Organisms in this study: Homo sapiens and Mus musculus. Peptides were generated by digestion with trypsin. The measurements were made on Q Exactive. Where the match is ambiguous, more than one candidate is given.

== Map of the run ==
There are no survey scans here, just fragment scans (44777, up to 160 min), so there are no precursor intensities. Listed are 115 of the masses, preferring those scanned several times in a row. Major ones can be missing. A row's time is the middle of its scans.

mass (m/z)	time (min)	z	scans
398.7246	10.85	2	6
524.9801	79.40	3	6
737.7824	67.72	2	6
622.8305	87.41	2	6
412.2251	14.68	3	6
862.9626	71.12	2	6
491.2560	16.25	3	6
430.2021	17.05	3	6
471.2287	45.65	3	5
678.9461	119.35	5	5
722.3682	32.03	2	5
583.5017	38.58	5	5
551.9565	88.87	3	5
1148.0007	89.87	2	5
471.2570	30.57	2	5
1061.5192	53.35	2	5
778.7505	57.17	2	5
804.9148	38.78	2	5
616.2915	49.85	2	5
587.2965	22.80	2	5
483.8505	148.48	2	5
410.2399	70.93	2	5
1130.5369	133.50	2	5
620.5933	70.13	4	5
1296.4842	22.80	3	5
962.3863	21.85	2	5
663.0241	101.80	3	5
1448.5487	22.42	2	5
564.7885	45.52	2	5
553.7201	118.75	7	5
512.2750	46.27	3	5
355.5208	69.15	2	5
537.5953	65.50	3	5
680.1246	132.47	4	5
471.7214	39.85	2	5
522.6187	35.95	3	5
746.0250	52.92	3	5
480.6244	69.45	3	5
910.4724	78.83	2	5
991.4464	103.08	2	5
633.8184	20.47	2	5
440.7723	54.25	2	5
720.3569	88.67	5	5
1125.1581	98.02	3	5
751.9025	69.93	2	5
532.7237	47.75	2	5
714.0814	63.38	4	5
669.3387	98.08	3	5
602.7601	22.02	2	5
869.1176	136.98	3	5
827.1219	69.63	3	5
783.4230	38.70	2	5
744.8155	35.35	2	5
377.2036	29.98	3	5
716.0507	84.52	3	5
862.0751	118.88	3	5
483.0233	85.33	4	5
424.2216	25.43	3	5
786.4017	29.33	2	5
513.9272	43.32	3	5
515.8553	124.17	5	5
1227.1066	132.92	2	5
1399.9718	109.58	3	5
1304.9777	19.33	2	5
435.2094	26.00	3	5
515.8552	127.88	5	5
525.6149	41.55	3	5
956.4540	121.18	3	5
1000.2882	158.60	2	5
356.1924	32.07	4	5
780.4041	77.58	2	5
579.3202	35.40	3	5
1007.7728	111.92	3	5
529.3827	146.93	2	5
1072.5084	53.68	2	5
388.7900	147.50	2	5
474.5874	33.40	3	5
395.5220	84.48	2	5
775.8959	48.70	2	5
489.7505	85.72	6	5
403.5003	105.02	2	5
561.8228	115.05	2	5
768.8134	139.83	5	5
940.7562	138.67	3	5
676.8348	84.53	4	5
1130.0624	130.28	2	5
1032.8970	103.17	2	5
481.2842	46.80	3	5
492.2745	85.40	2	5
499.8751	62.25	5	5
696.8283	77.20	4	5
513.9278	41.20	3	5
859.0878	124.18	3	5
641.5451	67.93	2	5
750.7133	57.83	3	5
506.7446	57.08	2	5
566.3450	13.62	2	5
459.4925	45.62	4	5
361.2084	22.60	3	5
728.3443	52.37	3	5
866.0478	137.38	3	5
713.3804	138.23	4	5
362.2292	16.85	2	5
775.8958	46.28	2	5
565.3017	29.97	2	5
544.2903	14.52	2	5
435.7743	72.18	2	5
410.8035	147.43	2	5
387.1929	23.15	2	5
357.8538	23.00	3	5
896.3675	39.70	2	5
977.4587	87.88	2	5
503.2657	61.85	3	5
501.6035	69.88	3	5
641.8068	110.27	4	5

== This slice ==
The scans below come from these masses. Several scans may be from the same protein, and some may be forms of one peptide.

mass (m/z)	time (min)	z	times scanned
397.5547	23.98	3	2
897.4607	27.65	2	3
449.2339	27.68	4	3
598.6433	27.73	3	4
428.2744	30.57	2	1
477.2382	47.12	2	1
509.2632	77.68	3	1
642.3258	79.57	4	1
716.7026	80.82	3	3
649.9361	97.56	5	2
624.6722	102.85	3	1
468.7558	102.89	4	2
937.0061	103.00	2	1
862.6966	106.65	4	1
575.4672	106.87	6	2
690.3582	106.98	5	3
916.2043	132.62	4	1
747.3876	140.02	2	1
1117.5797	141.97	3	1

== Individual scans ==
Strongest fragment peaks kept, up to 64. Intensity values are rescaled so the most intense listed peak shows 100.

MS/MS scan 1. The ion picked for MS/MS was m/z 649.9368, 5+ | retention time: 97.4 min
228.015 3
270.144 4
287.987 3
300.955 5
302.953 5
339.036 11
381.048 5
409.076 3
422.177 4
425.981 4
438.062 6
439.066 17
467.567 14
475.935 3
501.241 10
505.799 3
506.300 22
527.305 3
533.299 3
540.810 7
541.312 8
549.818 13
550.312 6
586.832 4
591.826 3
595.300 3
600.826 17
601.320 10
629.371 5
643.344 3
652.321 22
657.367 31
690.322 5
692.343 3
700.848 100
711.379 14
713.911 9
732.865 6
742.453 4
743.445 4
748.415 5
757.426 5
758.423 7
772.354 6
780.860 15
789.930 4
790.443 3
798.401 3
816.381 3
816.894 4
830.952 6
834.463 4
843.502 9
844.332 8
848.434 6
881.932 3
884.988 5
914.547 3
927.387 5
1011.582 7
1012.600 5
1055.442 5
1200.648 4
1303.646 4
Peaks accounted for: 501.241: y4, 711.379: y6, 848.434: y7, 1303.646: y11, 652.321: y11++, 700.848: y12++, 467.567: y12+++, 780.860: y13++, 816.381: y14++, 1200.648: b10, 600.826: b10++, 657.367: b11++, 713.911: b12++, 757.426: b13++, 772.354: y13-NH3++, 591.826: b10-H2O++, 748.415: b13-H2O++, 834.463: b15-H2O++, 690.322: int(PPTQEH)
Peptide candidates:
* LKEKTEQETLLLSTAC(cam)PPTQEHPLPNDR (confidence 90%)
Source protein: Sperm-associated antigen 5 (SPAG5, Q96R06, Homo sapiens)

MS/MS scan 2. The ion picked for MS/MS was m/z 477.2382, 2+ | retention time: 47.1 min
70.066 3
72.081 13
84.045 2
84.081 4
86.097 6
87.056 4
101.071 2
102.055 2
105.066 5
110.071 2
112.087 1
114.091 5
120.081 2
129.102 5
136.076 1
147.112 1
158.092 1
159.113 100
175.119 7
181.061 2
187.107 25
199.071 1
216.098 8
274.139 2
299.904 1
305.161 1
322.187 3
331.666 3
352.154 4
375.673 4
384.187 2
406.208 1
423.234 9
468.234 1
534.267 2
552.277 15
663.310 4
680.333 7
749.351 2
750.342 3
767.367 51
Peaks accounted for: 175.119: y1, 322.187: y2, 423.234: y3, 552.277: y4, 680.333: y5, 767.367: y6, 384.187: y6++, 187.107: b2, 274.139: b3, 158.092: y1-NH3, 305.161: y2-NH3, 406.208: y3-NH3, 534.267: y4-H2O, 663.310: y5-NH3, 331.666: y5-H2O++, 749.351: y6-H2O, 750.342: y6-NH3, 375.673: y6-NH3++, 159.113: a2, 468.234: prec-H2O++, 216.098: int(SQ), 72.081: imm(V), 84.045: imm(E-H2O), 101.071: imm(Q), 102.055: imm(E), 112.087: imm(R-NH3), 120.081: imm(F)
Peptide candidates:
* SVSQETFR (confidence 99%)
Source protein: E3 ubiquitin-protein ligase Hakai (CBLL1, Q75N03, Homo sapiens)

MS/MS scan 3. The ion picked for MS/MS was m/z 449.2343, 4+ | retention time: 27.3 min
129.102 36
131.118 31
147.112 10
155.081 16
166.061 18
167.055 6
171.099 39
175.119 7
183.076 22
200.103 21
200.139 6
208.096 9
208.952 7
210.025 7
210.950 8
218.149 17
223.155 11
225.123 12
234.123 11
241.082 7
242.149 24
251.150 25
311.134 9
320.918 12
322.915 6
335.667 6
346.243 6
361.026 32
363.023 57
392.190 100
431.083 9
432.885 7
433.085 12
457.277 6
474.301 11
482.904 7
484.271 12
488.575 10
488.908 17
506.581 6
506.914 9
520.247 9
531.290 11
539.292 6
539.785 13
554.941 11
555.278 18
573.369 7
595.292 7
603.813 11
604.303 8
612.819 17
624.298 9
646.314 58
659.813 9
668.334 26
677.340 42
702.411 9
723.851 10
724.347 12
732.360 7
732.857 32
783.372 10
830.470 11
Peaks accounted for: 147.112: y1, 218.149: y2, 346.243: y3, 474.301: y4, 573.369: y5, 702.411: y6, 830.470: y7, 484.271: y8++, 612.819: y10++, 677.340: y11++, 242.149: b2, 129.102: y1-H2O, 200.139: y2-H2O, 457.277: y4-NH3, 539.292: y9-H2O++, 539.785: y9-NH3++, 603.813: y10-H2O++, 604.303: y10-NH3++, 668.334: y11-H2O++, 732.360: y12-H2O++, 732.857: y12-NH3++, 225.123: b2-NH3
Peptide candidates:
* LQAQEEQHQEVQKAK (confidence 99%)
Source protein: Sperm-associated antigen 5 (SPAG5, Q96R06, Homo sapiens)

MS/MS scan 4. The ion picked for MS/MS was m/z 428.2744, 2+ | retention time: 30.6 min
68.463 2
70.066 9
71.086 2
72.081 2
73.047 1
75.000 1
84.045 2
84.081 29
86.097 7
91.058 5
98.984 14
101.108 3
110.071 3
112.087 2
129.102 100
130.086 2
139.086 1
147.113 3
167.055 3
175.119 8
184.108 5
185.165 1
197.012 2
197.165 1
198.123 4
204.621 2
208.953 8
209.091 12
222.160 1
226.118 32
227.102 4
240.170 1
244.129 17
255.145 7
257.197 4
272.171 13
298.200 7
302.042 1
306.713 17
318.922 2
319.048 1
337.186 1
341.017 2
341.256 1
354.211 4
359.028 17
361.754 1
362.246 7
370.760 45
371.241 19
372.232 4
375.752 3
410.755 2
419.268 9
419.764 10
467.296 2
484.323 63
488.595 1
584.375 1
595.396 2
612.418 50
Peaks accounted for: 175.119: y1, 272.171: y2, 371.241: y3, 612.418: y5, 306.713: y5++, 244.129: b2, 584.375: b5, 255.145: y2-NH3, 354.211: y3-NH3, 595.396: y5-NH3, 298.200: y5-NH3++, 226.118: b2-H2O, 227.102: b2-NH3, 467.296: b4-H2O, 101.108: a1, 419.268: prec-H2O++, 419.764: prec-NH3++, 341.256: int(LKV), 70.066: imm(P), 72.081: imm(V), 84.081: imm(K-NH3), 86.097: imm(L/I), 112.087: imm(R-NH3)
Peptide candidates:
* KDLKVPR (confidence 90%)
Source protein: Transcription factor E2-alpha (Tcf3, P15806, Mus musculus)

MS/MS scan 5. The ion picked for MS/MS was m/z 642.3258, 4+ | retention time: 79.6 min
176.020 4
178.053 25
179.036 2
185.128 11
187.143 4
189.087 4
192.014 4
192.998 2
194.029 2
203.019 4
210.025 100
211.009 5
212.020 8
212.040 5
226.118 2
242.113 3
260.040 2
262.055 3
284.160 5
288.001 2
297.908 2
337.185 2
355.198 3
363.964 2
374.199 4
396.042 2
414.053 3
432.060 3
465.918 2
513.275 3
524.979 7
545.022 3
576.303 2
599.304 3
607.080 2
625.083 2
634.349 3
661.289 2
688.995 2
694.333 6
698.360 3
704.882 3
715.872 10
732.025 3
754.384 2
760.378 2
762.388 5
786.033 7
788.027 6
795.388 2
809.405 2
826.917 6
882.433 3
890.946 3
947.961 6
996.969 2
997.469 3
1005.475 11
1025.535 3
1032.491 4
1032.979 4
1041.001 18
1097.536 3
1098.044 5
Peaks accounted for: 698.360: y11++, 465.918: y11+++, 762.388: y12++, 826.917: y13++, 890.946: y14++, 947.961: y15++, 1005.475: y16++, 1041.001: y17++, 694.333: y17+++, 1097.536: y18++, 732.025: y18+++, 185.128: b2, 882.433: y14-NH3++, 996.969: y16-NH3++, 1032.491: y17-NH3++, 355.198: b4-H2O, 997.469: y16-NH3++ 13C, 1098.044: y18++ 13C
Peptide candidates:
* LASTIADNQEQDLEKTRQYSQK (confidence 90%)
Source protein: Sperm-associated antigen 5 (SPAG5, Q96R06, Homo sapiens)

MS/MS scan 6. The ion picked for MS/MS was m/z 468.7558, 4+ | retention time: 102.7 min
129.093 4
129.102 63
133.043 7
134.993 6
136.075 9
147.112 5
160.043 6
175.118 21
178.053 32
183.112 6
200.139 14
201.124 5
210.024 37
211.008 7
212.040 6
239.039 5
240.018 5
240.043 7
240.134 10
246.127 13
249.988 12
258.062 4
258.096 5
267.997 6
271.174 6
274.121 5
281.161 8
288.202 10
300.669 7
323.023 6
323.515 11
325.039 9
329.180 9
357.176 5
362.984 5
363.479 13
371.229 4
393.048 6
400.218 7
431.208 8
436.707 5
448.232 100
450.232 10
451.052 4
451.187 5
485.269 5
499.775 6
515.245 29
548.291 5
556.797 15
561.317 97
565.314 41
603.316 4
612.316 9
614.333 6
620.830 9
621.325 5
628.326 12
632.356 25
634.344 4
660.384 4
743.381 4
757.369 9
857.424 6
Peaks accounted for: 175.118: y1, 288.202: y2, 448.232: y3, 561.317: y4, 281.161: y4++, 632.356: y5, 200.139: b2, 329.180: b3, 400.218: b4, 515.245: b5, 628.326: b6, 757.369: b7, 499.775: b9++, 556.797: b10++, 620.830: b11++, 271.174: y2-NH3, 431.208: y3-NH3, 743.381: y6-NH3, 857.424: y7-NH3, 614.333: y10-NH3++, 183.112: b2-NH3, 548.291: b10-NH3++, 612.316: b11-NH3++, 246.127: int(LC(cam)-CO), 274.121: int(LC(cam)), 371.229: int(IEK), 485.269: int(EKLN), 133.043: imm(C(cam))
Peptide candidates:
* AKEADIEKLNQALC(cam)LR (confidence 99%)
Source protein: Sperm-associated antigen 5 (SPAG5, Q96R06, Homo sapiens)

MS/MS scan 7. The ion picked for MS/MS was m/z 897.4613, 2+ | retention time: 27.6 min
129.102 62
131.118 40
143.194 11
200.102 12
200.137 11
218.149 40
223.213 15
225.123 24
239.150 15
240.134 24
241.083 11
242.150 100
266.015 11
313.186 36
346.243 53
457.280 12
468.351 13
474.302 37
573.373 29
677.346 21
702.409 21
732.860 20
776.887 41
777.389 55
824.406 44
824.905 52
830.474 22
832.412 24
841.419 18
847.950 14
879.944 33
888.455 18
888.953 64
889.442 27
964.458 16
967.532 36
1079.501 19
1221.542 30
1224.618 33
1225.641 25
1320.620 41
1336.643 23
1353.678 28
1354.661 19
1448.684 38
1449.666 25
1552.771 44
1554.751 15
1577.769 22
The same neutral mass as scan 3, in a different charge state and at about the same time. Shared peaks include that scan's b2, y2, y3, y4, y5, y6, y7 and y11++.
Peaks accounted for: 218.149: y2, 346.243: y3, 474.302: y4, 573.373: y5, 702.409: y6, 830.474: y7, 967.532: y8, 1224.618: y10, 1353.678: y11, 677.346: y11++, 1552.771: y13, 776.887: y13++, 242.150: b2, 313.186: b3, 964.458: b8, 1221.542: b10, 1320.620: b11, 1448.684: b12, 824.406: b14++, 129.102: y1-H2O, 200.137: y2-H2O, 457.280: y4-NH3, 1336.643: y11-NH3, 732.860: y12-NH3++, 832.412: y14-NH3++, 225.123: b2-NH3, 888.455: prec-H2O++, 888.953: prec-NH3++, 200.102: int(QA), 777.389: y13++ 13C, 824.905: b14++ 13C
Peptide candidates:
* LQAQEEQHQEVQKAK (confidence 99%)
Source protein: Sperm-associated antigen 5 (SPAG5, Q96R06, Homo sapiens)

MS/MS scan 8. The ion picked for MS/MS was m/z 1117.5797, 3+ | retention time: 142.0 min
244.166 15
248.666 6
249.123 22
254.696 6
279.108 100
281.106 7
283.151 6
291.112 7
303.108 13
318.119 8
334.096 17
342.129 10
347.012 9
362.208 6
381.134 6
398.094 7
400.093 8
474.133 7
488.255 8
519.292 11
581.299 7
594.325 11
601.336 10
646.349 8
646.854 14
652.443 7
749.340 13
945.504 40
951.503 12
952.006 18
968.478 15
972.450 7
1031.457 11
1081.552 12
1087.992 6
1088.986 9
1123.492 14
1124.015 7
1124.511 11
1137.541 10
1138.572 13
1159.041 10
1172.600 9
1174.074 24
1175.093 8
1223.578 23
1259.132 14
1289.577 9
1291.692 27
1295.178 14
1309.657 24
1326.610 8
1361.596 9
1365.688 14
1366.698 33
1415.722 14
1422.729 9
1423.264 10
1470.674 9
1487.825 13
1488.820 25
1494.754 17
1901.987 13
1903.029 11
Peaks accounted for: 581.299: y5, 968.478: y9, 1081.552: y10, 1291.692: y12, 646.349: y12++, 1487.825: y14, 1901.987: y18, 951.503: y18++, 1365.688: y26++, 249.123: b2, 362.208: b3, 488.255: b5-H2O, 601.336: b6-H2O, 646.854: y12++ 13C, 952.006: y18++ 13C, 1488.820: y14 13C
Peptide candidates:
* TFLGSILTAVADEEPESTPVPLLGSDKSAFTR picked at isotope +2 (confidence 90%)
Source protein: Sperm-associated antigen 5 (SPAG5, Q96R06, Homo sapiens)

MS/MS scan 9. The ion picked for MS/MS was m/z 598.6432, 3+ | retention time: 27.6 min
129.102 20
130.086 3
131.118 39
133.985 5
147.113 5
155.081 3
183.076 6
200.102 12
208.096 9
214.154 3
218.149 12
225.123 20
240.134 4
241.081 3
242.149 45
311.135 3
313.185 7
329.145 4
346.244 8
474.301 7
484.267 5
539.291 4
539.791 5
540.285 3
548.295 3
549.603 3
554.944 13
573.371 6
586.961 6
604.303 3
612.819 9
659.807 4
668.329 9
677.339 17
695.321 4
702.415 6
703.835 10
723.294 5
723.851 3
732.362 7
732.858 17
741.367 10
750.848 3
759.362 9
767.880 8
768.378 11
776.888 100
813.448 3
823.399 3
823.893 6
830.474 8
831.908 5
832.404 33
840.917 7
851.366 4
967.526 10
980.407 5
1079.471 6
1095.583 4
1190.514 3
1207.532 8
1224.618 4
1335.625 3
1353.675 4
Same neutral mass as scan 7, at another charge and at about the same time. The peaks in common include that scan's y5, y6, y7, y8, y10, y11, y11++ and y13++.
Peaks accounted for: 147.113: y1, 218.149: y2, 346.244: y3, 474.301: y4, 573.371: y5, 702.415: y6, 830.474: y7, 967.526: y8, 484.267: y8++, 1095.583: y9, 548.295: y9++, 1224.618: y10, 612.819: y10++, 1353.675: y11, 677.339: y11++, 741.367: y12++, 776.888: y13++, 840.917: y14++, 242.149: b2, 313.185: b3, 129.102: y1-H2O, 130.086: y1-NH3, 813.448: y7-NH3, 539.291: y9-H2O++, 539.791: y9-NH3++, 604.303: y10-NH3++, 668.329: y11-H2O++, 732.362: y12-H2O++, 732.858: y12-NH3++, 767.880: y13-H2O++, 768.378: y13-NH3++, 831.908: y14-H2O++, 832.404: y14-NH3++, 225.123: b2-NH3, 214.154: a2, 200.102: int(QA), 311.135: int(AQE-H2O), 329.145: int(AQE)
Peptide candidates:
* LQAQEEQHQEVQKAK (confidence 99%)
Source protein: Sperm-associated antigen 5 (SPAG5, Q96R06, Homo sapiens)

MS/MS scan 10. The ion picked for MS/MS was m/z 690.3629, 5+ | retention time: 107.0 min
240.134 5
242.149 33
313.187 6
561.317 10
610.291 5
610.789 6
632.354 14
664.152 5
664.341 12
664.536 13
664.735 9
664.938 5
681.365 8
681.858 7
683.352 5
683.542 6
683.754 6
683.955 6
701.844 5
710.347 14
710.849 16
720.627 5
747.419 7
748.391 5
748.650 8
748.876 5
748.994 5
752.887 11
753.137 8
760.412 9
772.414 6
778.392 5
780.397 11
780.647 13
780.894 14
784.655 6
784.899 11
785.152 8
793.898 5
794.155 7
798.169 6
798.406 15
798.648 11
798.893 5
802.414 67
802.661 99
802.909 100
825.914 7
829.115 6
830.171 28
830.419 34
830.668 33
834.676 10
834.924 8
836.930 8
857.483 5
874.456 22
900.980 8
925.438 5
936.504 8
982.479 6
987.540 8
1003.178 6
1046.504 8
Peaks accounted for: 561.317: y4, 632.354: y5, 760.412: y6, 874.456: y7, 987.540: y8, 772.414: y13++, 836.930: y14++, 900.980: y15++, 936.504: y16++, 1003.178: y25+++, 242.149: b2, 313.187: b3
Peptide candidates:
* LQAQEEQHQEVQKAKEADIEKLNQALC(cam)LR (confidence 90%)
Source protein: Sperm-associated antigen 5 (SPAG5, Q96R06, Homo sapiens)

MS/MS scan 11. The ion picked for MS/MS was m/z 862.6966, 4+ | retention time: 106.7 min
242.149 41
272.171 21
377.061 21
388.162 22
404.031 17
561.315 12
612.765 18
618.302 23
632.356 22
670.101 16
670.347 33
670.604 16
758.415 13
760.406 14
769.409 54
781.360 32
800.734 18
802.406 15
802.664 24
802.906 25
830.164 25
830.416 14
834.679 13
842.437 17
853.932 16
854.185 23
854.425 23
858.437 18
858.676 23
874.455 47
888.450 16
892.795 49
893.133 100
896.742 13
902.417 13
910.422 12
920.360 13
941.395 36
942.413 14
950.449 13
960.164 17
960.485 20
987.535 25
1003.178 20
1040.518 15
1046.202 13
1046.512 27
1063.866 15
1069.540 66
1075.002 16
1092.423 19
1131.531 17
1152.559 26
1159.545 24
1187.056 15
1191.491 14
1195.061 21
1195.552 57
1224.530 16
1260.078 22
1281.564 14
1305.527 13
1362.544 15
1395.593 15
The same neutral mass as scan 10, in a different charge state and at about the same time. Recurring here: that scan's b2, y4, y5, y6, y7, y8 and y25+++.
Peaks accounted for: 561.315: y4, 632.356: y5, 760.406: y6, 874.455: y7, 987.535: y8, 960.164: y24+++, 1003.178: y25+++, 1069.540: y27+++, 802.406: y27++++, 242.149: b2, 888.450: b15++, 858.437: prec-NH3++++, 802.664: y27++++ 13C
Peptide candidates:
* LQAQEEQHQEVQKAKEADIEKLNQALC(cam)LR (confidence 90%)
Source protein: Sperm-associated antigen 5 (SPAG5, Q96R06, Homo sapiens)

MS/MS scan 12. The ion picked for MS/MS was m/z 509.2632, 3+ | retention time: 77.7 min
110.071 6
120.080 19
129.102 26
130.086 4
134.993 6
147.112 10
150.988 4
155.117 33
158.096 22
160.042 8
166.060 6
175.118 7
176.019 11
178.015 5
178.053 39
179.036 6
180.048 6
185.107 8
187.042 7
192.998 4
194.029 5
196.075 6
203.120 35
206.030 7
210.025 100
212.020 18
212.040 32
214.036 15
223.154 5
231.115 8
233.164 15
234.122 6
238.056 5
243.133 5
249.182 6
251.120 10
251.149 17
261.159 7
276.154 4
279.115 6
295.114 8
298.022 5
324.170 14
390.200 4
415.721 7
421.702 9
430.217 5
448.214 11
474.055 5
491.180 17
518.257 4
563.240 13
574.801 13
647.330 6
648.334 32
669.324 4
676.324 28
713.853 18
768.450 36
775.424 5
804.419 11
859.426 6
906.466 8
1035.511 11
Peaks accounted for: 147.112: y1, 276.154: y2, 647.330: y5, 324.170: y5++, 775.424: y6, 906.466: y7, 1035.511: y8, 518.257: y8++, 574.801: y9++, 648.334: y10++, 713.853: y11++, 231.115: b2, 129.102: y1-H2O, 130.086: y1-NH3, 203.120: a2, 390.200: int(FLE), 120.080: imm(F)
Peptide candidates:
* VMFLEMKNEKEK (confidence 99%)
Source protein: Sperm-associated antigen 5 (SPAG5, Q96R06, Homo sapiens)

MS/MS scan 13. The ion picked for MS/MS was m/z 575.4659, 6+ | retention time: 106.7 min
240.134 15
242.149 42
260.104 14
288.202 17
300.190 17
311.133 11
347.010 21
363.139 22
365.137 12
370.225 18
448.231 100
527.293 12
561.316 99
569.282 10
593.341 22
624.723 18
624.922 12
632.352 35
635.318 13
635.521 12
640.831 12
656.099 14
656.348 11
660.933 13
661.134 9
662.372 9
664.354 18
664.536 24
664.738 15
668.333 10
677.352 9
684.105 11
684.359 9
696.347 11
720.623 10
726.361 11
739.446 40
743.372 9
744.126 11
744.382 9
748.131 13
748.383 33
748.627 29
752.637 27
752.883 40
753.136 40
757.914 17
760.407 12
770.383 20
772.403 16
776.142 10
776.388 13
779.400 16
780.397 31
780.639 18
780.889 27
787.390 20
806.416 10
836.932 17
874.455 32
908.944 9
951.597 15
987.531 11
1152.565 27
The same neutral mass as scan 11, at another charge and at about the same time. The peaks in common include scan 11's b2, y4, y5, y6, y7 and y8.
Peaks accounted for: 288.202: y2, 448.231: y3, 561.316: y4, 632.352: y5, 760.407: y6, 874.455: y7, 987.531: y8, 772.403: y13++, 836.932: y14++, 242.149: b2, 743.372: y6-NH3
Peptide candidates:
* LQAQEEQHQEVQKAKEADIEKLNQALC(cam)LR (confidence 90%)
Source protein: Sperm-associated antigen 5 (SPAG5, Q96R06, Homo sapiens)

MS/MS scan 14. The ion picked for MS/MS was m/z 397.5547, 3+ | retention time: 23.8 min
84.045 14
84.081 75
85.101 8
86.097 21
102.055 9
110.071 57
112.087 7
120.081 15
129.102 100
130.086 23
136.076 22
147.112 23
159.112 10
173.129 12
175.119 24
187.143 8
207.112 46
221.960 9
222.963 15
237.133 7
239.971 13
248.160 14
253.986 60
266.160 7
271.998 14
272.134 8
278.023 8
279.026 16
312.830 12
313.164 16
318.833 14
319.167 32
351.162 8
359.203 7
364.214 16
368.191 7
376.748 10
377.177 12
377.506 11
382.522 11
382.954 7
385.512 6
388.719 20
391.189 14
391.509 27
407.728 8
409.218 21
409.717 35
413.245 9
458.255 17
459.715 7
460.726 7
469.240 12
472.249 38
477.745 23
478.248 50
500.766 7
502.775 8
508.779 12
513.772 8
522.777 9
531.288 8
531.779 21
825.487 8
Peaks accounted for: 147.112: y1, 248.160: y2, 478.248: y4, 407.728: b7++, 472.249: b8++, 522.777: b9++, 129.102: y1-H2O, 130.086: y1-NH3, 513.772: b9-H2O++, 173.129: a2, 84.045: imm(E-H2O), 84.081: imm(K-NH3), 86.097: imm(L/I), 102.055: imm(E), 112.087: imm(R-NH3)
Peptide candidates:
* SLRRAETETK (confidence 90%)
Source protein: Sperm-associated antigen 5 (SPAG5, Q96R06, Homo sapiens)

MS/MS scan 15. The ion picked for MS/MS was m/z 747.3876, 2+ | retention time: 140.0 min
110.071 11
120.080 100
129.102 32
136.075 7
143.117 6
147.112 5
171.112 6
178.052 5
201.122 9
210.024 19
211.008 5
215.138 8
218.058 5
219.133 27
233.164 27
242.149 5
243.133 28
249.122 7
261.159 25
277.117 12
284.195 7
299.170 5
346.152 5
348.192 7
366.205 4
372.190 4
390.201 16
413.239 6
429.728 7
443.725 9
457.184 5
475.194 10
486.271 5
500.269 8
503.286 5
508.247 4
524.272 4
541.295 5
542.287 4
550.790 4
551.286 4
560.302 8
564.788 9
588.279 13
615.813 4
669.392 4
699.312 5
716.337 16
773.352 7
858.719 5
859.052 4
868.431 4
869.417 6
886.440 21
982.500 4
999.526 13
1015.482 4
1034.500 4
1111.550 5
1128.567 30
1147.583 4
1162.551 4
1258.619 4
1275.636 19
Peaks accounted for: 219.133: y2, 366.205: y3, 218.058: b2, 346.152: b3, 475.194: b4, 588.279: b5, 716.337: b6, 773.352: b7, 886.440: b8, 443.725: b8++, 999.526: b9, 500.269: b9++, 1128.567: b10, 564.788: b10++, 1275.636: b11, 201.122: y2-H2O, 348.192: y3-H2O, 457.184: b4-H2O, 699.312: b6-NH3, 868.431: b8-H2O, 869.417: b8-NH3, 982.500: b9-NH3, 1111.550: b10-NH3, 1258.619: b11-NH3, 143.117: int(GL-CO), 171.112: int(GL), 215.138: int(EL-CO), 233.164: int(FL-CO), 242.149: int(LQ), 243.133: int(EL), 249.122: int(EF-CO), 261.159: int(FL), 277.117: int(EF), 284.195: int(GLL), 299.170: int(LQG), 372.190: int(LEF-H2O), 390.201: int(LEF), 413.239: int(GLLE), 503.286: int(LLEF), 120.080: imm(F)
Peptide candidates:
* GC(cam)KELQGLLEFLS (confidence 99%)
Source protein: Sperm-associated antigen 5 (SPAG5, Q96R06, Homo sapiens)

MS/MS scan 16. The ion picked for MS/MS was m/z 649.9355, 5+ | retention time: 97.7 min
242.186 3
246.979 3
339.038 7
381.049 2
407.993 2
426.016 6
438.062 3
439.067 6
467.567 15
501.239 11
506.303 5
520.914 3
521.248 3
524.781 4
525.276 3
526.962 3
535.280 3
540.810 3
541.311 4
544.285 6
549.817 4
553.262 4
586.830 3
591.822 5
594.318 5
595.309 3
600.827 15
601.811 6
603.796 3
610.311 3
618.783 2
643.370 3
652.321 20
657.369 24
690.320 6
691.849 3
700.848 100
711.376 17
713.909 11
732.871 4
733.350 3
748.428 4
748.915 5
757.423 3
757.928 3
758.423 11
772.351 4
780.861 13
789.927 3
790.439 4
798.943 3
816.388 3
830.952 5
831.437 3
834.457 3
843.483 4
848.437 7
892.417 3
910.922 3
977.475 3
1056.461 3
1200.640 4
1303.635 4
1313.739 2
Same precursor as scan 1 and at about the same time. Shared peaks include that scan's y6, y7, y11, y11++, y12++, y12+++, y13++ and y14++.
Peaks accounted for: 501.239: y4, 711.376: y6, 848.437: y7, 977.475: y8, 603.796: y10++, 1303.635: y11, 652.321: y11++, 700.848: y12++, 467.567: y12+++, 780.861: y13++, 520.914: y13+++, 816.388: y14++, 242.186: b2, 544.285: b9++, 1200.640: b10, 600.827: b10++, 1313.739: b11, 657.369: b11++, 713.909: b12++, 757.423: b13++, 691.849: y12-H2O++, 772.351: y13-NH3++, 535.280: b9-H2O++, 591.822: b10-H2O++, 748.428: b13-H2O++, 748.915: b13-NH3++, 798.943: b14-H2O++, 834.457: b15-H2O++, 553.262: int(PPTQE), 690.320: int(PPTQEH), 521.248: y13+++ 13C, 757.928: b13++ 13C
Peptide candidates:
* LKEKTEQETLLLSTAC(cam)PPTQEHPLPNDR (confidence 99%)
Source protein: Sperm-associated antigen 5 (SPAG5, Q96R06, Homo sapiens)

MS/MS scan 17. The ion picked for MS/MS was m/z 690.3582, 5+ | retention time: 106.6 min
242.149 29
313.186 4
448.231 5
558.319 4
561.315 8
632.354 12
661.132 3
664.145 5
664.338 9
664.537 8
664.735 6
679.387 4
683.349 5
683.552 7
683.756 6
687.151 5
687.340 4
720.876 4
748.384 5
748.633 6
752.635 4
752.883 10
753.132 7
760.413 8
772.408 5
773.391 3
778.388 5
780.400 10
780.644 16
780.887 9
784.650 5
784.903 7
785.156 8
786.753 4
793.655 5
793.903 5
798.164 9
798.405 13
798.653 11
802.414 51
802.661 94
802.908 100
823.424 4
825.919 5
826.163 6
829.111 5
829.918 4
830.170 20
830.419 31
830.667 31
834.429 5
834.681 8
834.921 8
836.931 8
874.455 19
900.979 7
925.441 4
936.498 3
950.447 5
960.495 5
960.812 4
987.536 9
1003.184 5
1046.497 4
Same neutral mass as scan 11, in a different charge state and at about the same time. Recurring here: scan 11's b2, y4, y5, y6, y7, y8 and y25+++.
Peaks accounted for: 448.231: y3, 561.315: y4, 632.354: y5, 760.413: y6, 874.455: y7, 987.536: y8, 558.319: y9++, 679.387: y11++, 772.408: y13++, 836.931: y14++, 900.979: y15++, 936.498: y16++, 1003.184: y25+++, 242.149: b2, 313.186: b3, 778.388: b20+++
Peptide candidates:
* LQAQEEQHQEVQKAKEADIEKLNQALC(cam)LR (confidence 99%)
Source protein: Sperm-associated antigen 5 (SPAG5, Q96R06, Homo sapiens)

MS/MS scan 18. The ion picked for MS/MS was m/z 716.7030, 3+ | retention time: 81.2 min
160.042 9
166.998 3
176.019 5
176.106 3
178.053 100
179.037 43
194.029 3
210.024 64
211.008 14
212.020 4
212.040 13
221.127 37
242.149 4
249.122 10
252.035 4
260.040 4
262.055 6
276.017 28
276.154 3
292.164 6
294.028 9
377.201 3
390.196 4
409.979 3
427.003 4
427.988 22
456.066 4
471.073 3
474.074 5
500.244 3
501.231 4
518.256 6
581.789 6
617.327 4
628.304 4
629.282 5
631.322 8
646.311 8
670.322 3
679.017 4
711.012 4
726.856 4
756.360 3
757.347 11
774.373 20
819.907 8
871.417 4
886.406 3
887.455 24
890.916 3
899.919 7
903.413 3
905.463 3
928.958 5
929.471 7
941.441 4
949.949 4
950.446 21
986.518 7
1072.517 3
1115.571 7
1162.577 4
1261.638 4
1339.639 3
Peaks accounted for: 276.154: y2, 390.196: y3, 518.256: y4, 646.311: y5, 774.373: y6, 887.455: y7, 986.518: y8, 1115.571: y9, 928.958: y15++, 292.164: b2, 905.463: b7, 1162.577: b9, 581.789: b9++, 1261.638: b10, 631.322: b10++, 500.244: y4-H2O, 501.231: y4-NH3, 628.304: y5-H2O, 629.282: y5-NH3, 756.360: y6-H2O, 757.347: y6-NH3
Peptide candidates:
* YKNEKELQEVIQQQNEK (confidence 99%)
Source protein: Sperm-associated antigen 5 (SPAG5, Q96R06, Homo sapiens)

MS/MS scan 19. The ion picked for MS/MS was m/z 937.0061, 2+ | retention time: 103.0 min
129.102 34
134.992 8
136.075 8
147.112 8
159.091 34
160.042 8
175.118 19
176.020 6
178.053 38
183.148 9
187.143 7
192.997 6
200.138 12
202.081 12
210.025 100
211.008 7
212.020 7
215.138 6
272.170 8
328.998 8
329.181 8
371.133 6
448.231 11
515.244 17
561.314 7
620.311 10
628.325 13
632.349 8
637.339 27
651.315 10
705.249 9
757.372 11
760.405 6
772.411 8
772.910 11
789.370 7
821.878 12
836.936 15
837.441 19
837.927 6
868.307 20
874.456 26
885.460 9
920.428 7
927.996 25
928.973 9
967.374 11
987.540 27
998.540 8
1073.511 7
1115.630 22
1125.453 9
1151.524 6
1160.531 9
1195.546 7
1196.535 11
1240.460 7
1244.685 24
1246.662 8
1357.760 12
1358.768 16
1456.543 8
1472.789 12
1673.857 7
Peaks accounted for: 175.118: y1, 448.231: y3, 561.314: y4, 632.349: y5, 760.405: y6, 874.456: y7, 987.540: y8, 1115.630: y9, 1244.685: y10, 1357.760: y11, 1472.789: y12, 772.411: y13++, 836.936: y14++, 200.138: b2, 329.181: b3, 515.244: b5, 628.325: b6, 757.372: b7, 885.460: b8, 998.540: b9, 927.996: prec-NH3++, 772.910: y13++ 13C, 837.441: y14++ 13C, 1358.768: y11 13C
Peptide candidates:
* AKEADIEKLNQALC(cam)LR picked at isotope +1 (confidence 99%)
Source protein: Sperm-associated antigen 5 (SPAG5, Q96R06, Homo sapiens)

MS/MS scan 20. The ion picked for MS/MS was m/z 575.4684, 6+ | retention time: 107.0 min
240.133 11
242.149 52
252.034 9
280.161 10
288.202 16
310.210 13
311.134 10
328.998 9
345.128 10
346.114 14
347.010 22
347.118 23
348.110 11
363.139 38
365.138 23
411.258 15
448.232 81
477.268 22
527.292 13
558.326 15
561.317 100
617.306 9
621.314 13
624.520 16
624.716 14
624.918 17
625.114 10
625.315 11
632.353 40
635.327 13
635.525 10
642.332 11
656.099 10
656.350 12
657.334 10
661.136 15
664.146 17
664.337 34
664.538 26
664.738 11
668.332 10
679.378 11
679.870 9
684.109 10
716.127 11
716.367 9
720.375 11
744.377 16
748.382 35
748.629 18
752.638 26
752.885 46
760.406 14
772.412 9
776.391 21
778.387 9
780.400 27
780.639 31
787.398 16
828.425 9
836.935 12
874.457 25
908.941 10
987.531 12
The same neutral mass as scan 11, at another charge and at about the same time. Recurring here: that scan's b2, y4, y5, y6, y7 and y8.
Peaks accounted for: 288.202: y2, 448.232: y3, 561.317: y4, 632.353: y5, 760.406: y6, 874.457: y7, 987.531: y8, 558.326: y9++, 679.378: y11++, 772.412: y13++, 836.935: y14++, 242.149: b2, 778.387: b20+++, 828.425: y14-NH3++
Peptide candidates:
* LQAQEEQHQEVQKAKEADIEKLNQALC(cam)LR (confidence 90%)
Source protein: Sperm-associated antigen 5 (SPAG5, Q96R06, Homo sapiens)

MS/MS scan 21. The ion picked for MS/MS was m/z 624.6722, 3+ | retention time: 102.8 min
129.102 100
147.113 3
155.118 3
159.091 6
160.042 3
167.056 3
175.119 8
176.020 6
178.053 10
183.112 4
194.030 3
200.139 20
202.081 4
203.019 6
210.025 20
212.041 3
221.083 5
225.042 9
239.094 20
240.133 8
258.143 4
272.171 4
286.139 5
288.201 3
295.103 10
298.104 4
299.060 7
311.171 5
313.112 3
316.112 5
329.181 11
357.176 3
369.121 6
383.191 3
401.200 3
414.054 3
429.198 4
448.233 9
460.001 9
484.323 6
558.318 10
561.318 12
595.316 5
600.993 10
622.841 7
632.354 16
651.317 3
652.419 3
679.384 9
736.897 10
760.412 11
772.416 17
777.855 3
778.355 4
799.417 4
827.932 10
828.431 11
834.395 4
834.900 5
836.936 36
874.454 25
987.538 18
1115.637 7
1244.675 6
Same neutral mass as scan 6, in a different charge state and at about the same time. Shared peaks include scan 6's b2, b3, y1, y2, y3, y4 and y5.
Peaks accounted for: 175.119: y1, 288.201: y2, 448.233: y3, 561.318: y4, 632.354: y5, 760.412: y6, 874.454: y7, 987.538: y8, 1115.637: y9, 558.318: y9++, 1244.675: y10, 622.841: y10++, 679.384: y11++, 736.897: y12++, 772.416: y13++, 836.936: y14++, 600.993: y15+++, 200.139: b2, 329.181: b3, 827.932: y14-H2O++, 828.431: y14-NH3++, 183.112: b2-NH3, 311.171: b3-H2O, 383.191: b4-NH3, 240.133: int(KE-H2O), 258.143: int(KE), 298.104: int(EAD-H2O), 316.112: int(EAD), 429.198: int(EADI)
Peptide candidates:
* AKEADIEKLNQALC(cam)LR (confidence 99%)
Source protein: Sperm-associated antigen 5 (SPAG5, Q96R06, Homo sapiens)

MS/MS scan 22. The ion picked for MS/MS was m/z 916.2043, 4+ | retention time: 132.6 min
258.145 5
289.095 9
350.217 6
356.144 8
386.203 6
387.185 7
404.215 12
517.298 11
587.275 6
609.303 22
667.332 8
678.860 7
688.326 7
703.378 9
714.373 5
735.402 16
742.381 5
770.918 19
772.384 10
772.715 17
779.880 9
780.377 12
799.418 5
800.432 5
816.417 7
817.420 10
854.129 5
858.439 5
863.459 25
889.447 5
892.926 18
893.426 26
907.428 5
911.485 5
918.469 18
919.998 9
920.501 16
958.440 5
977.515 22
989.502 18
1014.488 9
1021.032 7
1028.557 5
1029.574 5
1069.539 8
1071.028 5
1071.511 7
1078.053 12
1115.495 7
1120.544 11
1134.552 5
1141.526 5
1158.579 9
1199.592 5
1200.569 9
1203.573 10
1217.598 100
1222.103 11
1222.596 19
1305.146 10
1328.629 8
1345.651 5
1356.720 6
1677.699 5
Peaks accounted for: 404.215: y3, 517.298: y4, 703.378: y5, 817.420: y6, 918.469: y7, 989.502: y8, 1120.544: y9, 1217.598: y10, 609.303: y10++, 1345.651: y11, 587.275: b5, 688.326: b6, 816.417: b7, 1356.720: b12, 678.860: b12++, 735.402: b13++, 770.918: b14++, 863.459: b16++, 919.998: b17++, 977.515: b18++, 1021.032: b19++, 1078.053: b20++, 772.384: b21+++, 1222.103: b22++, 258.145: y2-H2O, 386.203: y3-H2O, 387.185: y3-NH3, 1199.592: y10-H2O, 1200.569: y10-NH3, 1328.629: y11-NH3, 911.485: b17-NH3++, 1069.539: b20-NH3++, 289.095: int(C(cam)Q), 772.715: b21+++ 13C, 920.501: b17++ 13C, 1222.596: b22++ 13C
Peptide candidates:
* RAETETKVLQEALAGQLDSNC(cam)QPMATNWIQEK picked at isotope +2 (confidence 98%)
Source protein: Sperm-associated antigen 5 (SPAG5, Q96R06, Homo sapiens)

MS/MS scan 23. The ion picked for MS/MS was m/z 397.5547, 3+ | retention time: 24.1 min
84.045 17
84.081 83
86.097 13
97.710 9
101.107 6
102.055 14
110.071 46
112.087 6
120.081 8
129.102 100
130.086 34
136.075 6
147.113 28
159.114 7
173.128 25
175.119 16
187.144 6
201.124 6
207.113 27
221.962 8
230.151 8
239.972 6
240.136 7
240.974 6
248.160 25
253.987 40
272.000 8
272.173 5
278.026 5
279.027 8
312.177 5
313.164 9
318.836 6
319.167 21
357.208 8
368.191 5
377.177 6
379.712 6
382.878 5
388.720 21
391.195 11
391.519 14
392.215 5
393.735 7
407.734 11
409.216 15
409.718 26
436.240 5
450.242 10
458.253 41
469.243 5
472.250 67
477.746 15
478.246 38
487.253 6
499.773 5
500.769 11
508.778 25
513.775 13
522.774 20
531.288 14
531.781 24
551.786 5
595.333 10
Same precursor as scan 14 and at about the same time. The peaks in common include that scan's b7++, b8++, b9++, y1, y2 and y4.
Peaks accounted for: 147.113: y1, 248.160: y2, 478.246: y4, 201.124: b2, 357.208: b6++, 407.734: b7++, 472.250: b8++, 522.774: b9++, 129.102: y1-H2O, 130.086: y1-NH3, 230.151: y2-H2O, 487.253: y8-NH3++, 513.775: b9-H2O++, 173.128: a2, 84.045: imm(E-H2O), 84.081: imm(K-NH3), 86.097: imm(L/I), 101.107: imm(K), 102.055: imm(E), 112.087: imm(R-NH3)
Peptide candidates:
* SLRRAETETK (confidence 99%)
Source protein: Sperm-associated antigen 5 (SPAG5, Q96R06, Homo sapiens)

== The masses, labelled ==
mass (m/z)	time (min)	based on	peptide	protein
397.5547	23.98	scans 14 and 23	SLRRAETETK	SPAG5
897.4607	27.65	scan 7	LQAQEEQHQEVQKAK	SPAG5
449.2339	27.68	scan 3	LQAQEEQHQEVQKAK	SPAG5
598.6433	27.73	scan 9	LQAQEEQHQEVQKAK	SPAG5
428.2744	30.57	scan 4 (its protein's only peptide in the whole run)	KDLKVPR	Tcf3 (rests on one peptide)
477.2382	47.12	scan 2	SVSQETFR	CBLL1
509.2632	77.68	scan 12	VMFLEMKNEKEK	SPAG5
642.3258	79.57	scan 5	LASTIADNQEQDLEKTRQYSQK	SPAG5
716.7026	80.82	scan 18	YKNEKELQEVIQQQNEK	SPAG5
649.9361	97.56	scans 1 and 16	LKEKTEQETLLLSTAC(cam)PPTQEHPLPNDR	SPAG5
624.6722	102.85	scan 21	AKEADIEKLNQALC(cam)LR	SPAG5
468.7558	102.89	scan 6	AKEADIEKLNQALC(cam)LR	SPAG5
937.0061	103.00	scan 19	AKEADIEKLNQALC(cam)LR picked at isotope +1	SPAG5
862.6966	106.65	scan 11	LQAQEEQHQEVQKAKEADIEKLNQALC(cam)LR	SPAG5
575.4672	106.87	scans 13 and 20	LQAQEEQHQEVQKAKEADIEKLNQALC(cam)LR	SPAG5
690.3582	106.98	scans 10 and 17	LQAQEEQHQEVQKAKEADIEKLNQALC(cam)LR	SPAG5
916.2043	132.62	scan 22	RAETETKVLQEALAGQLDSNC(cam)QPMATNWIQEK picked at isotope +2	SPAG5
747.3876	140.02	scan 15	GC(cam)KELQGLLEFLS	SPAG5
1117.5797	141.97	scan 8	TFLGSILTAVADEEPESTPVPLLGSDKSAFTR picked at isotope +2	SPAG5

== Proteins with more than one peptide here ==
- Scans 1, 3, 5, 6, 7, 8, 9, 10, 11, 12, 13, 14, 15, 16, 17, 18, 19, 20, 21, 22 and 23: 11 peptides of Sperm-associated antigen 5 (SPAG5, Q96R06, Homo sapiens). These scans cover residues 852-873, 892-951, 1009-1054, 1078-1112, 1124-1135 and 1181-1193 of its 1193 residues.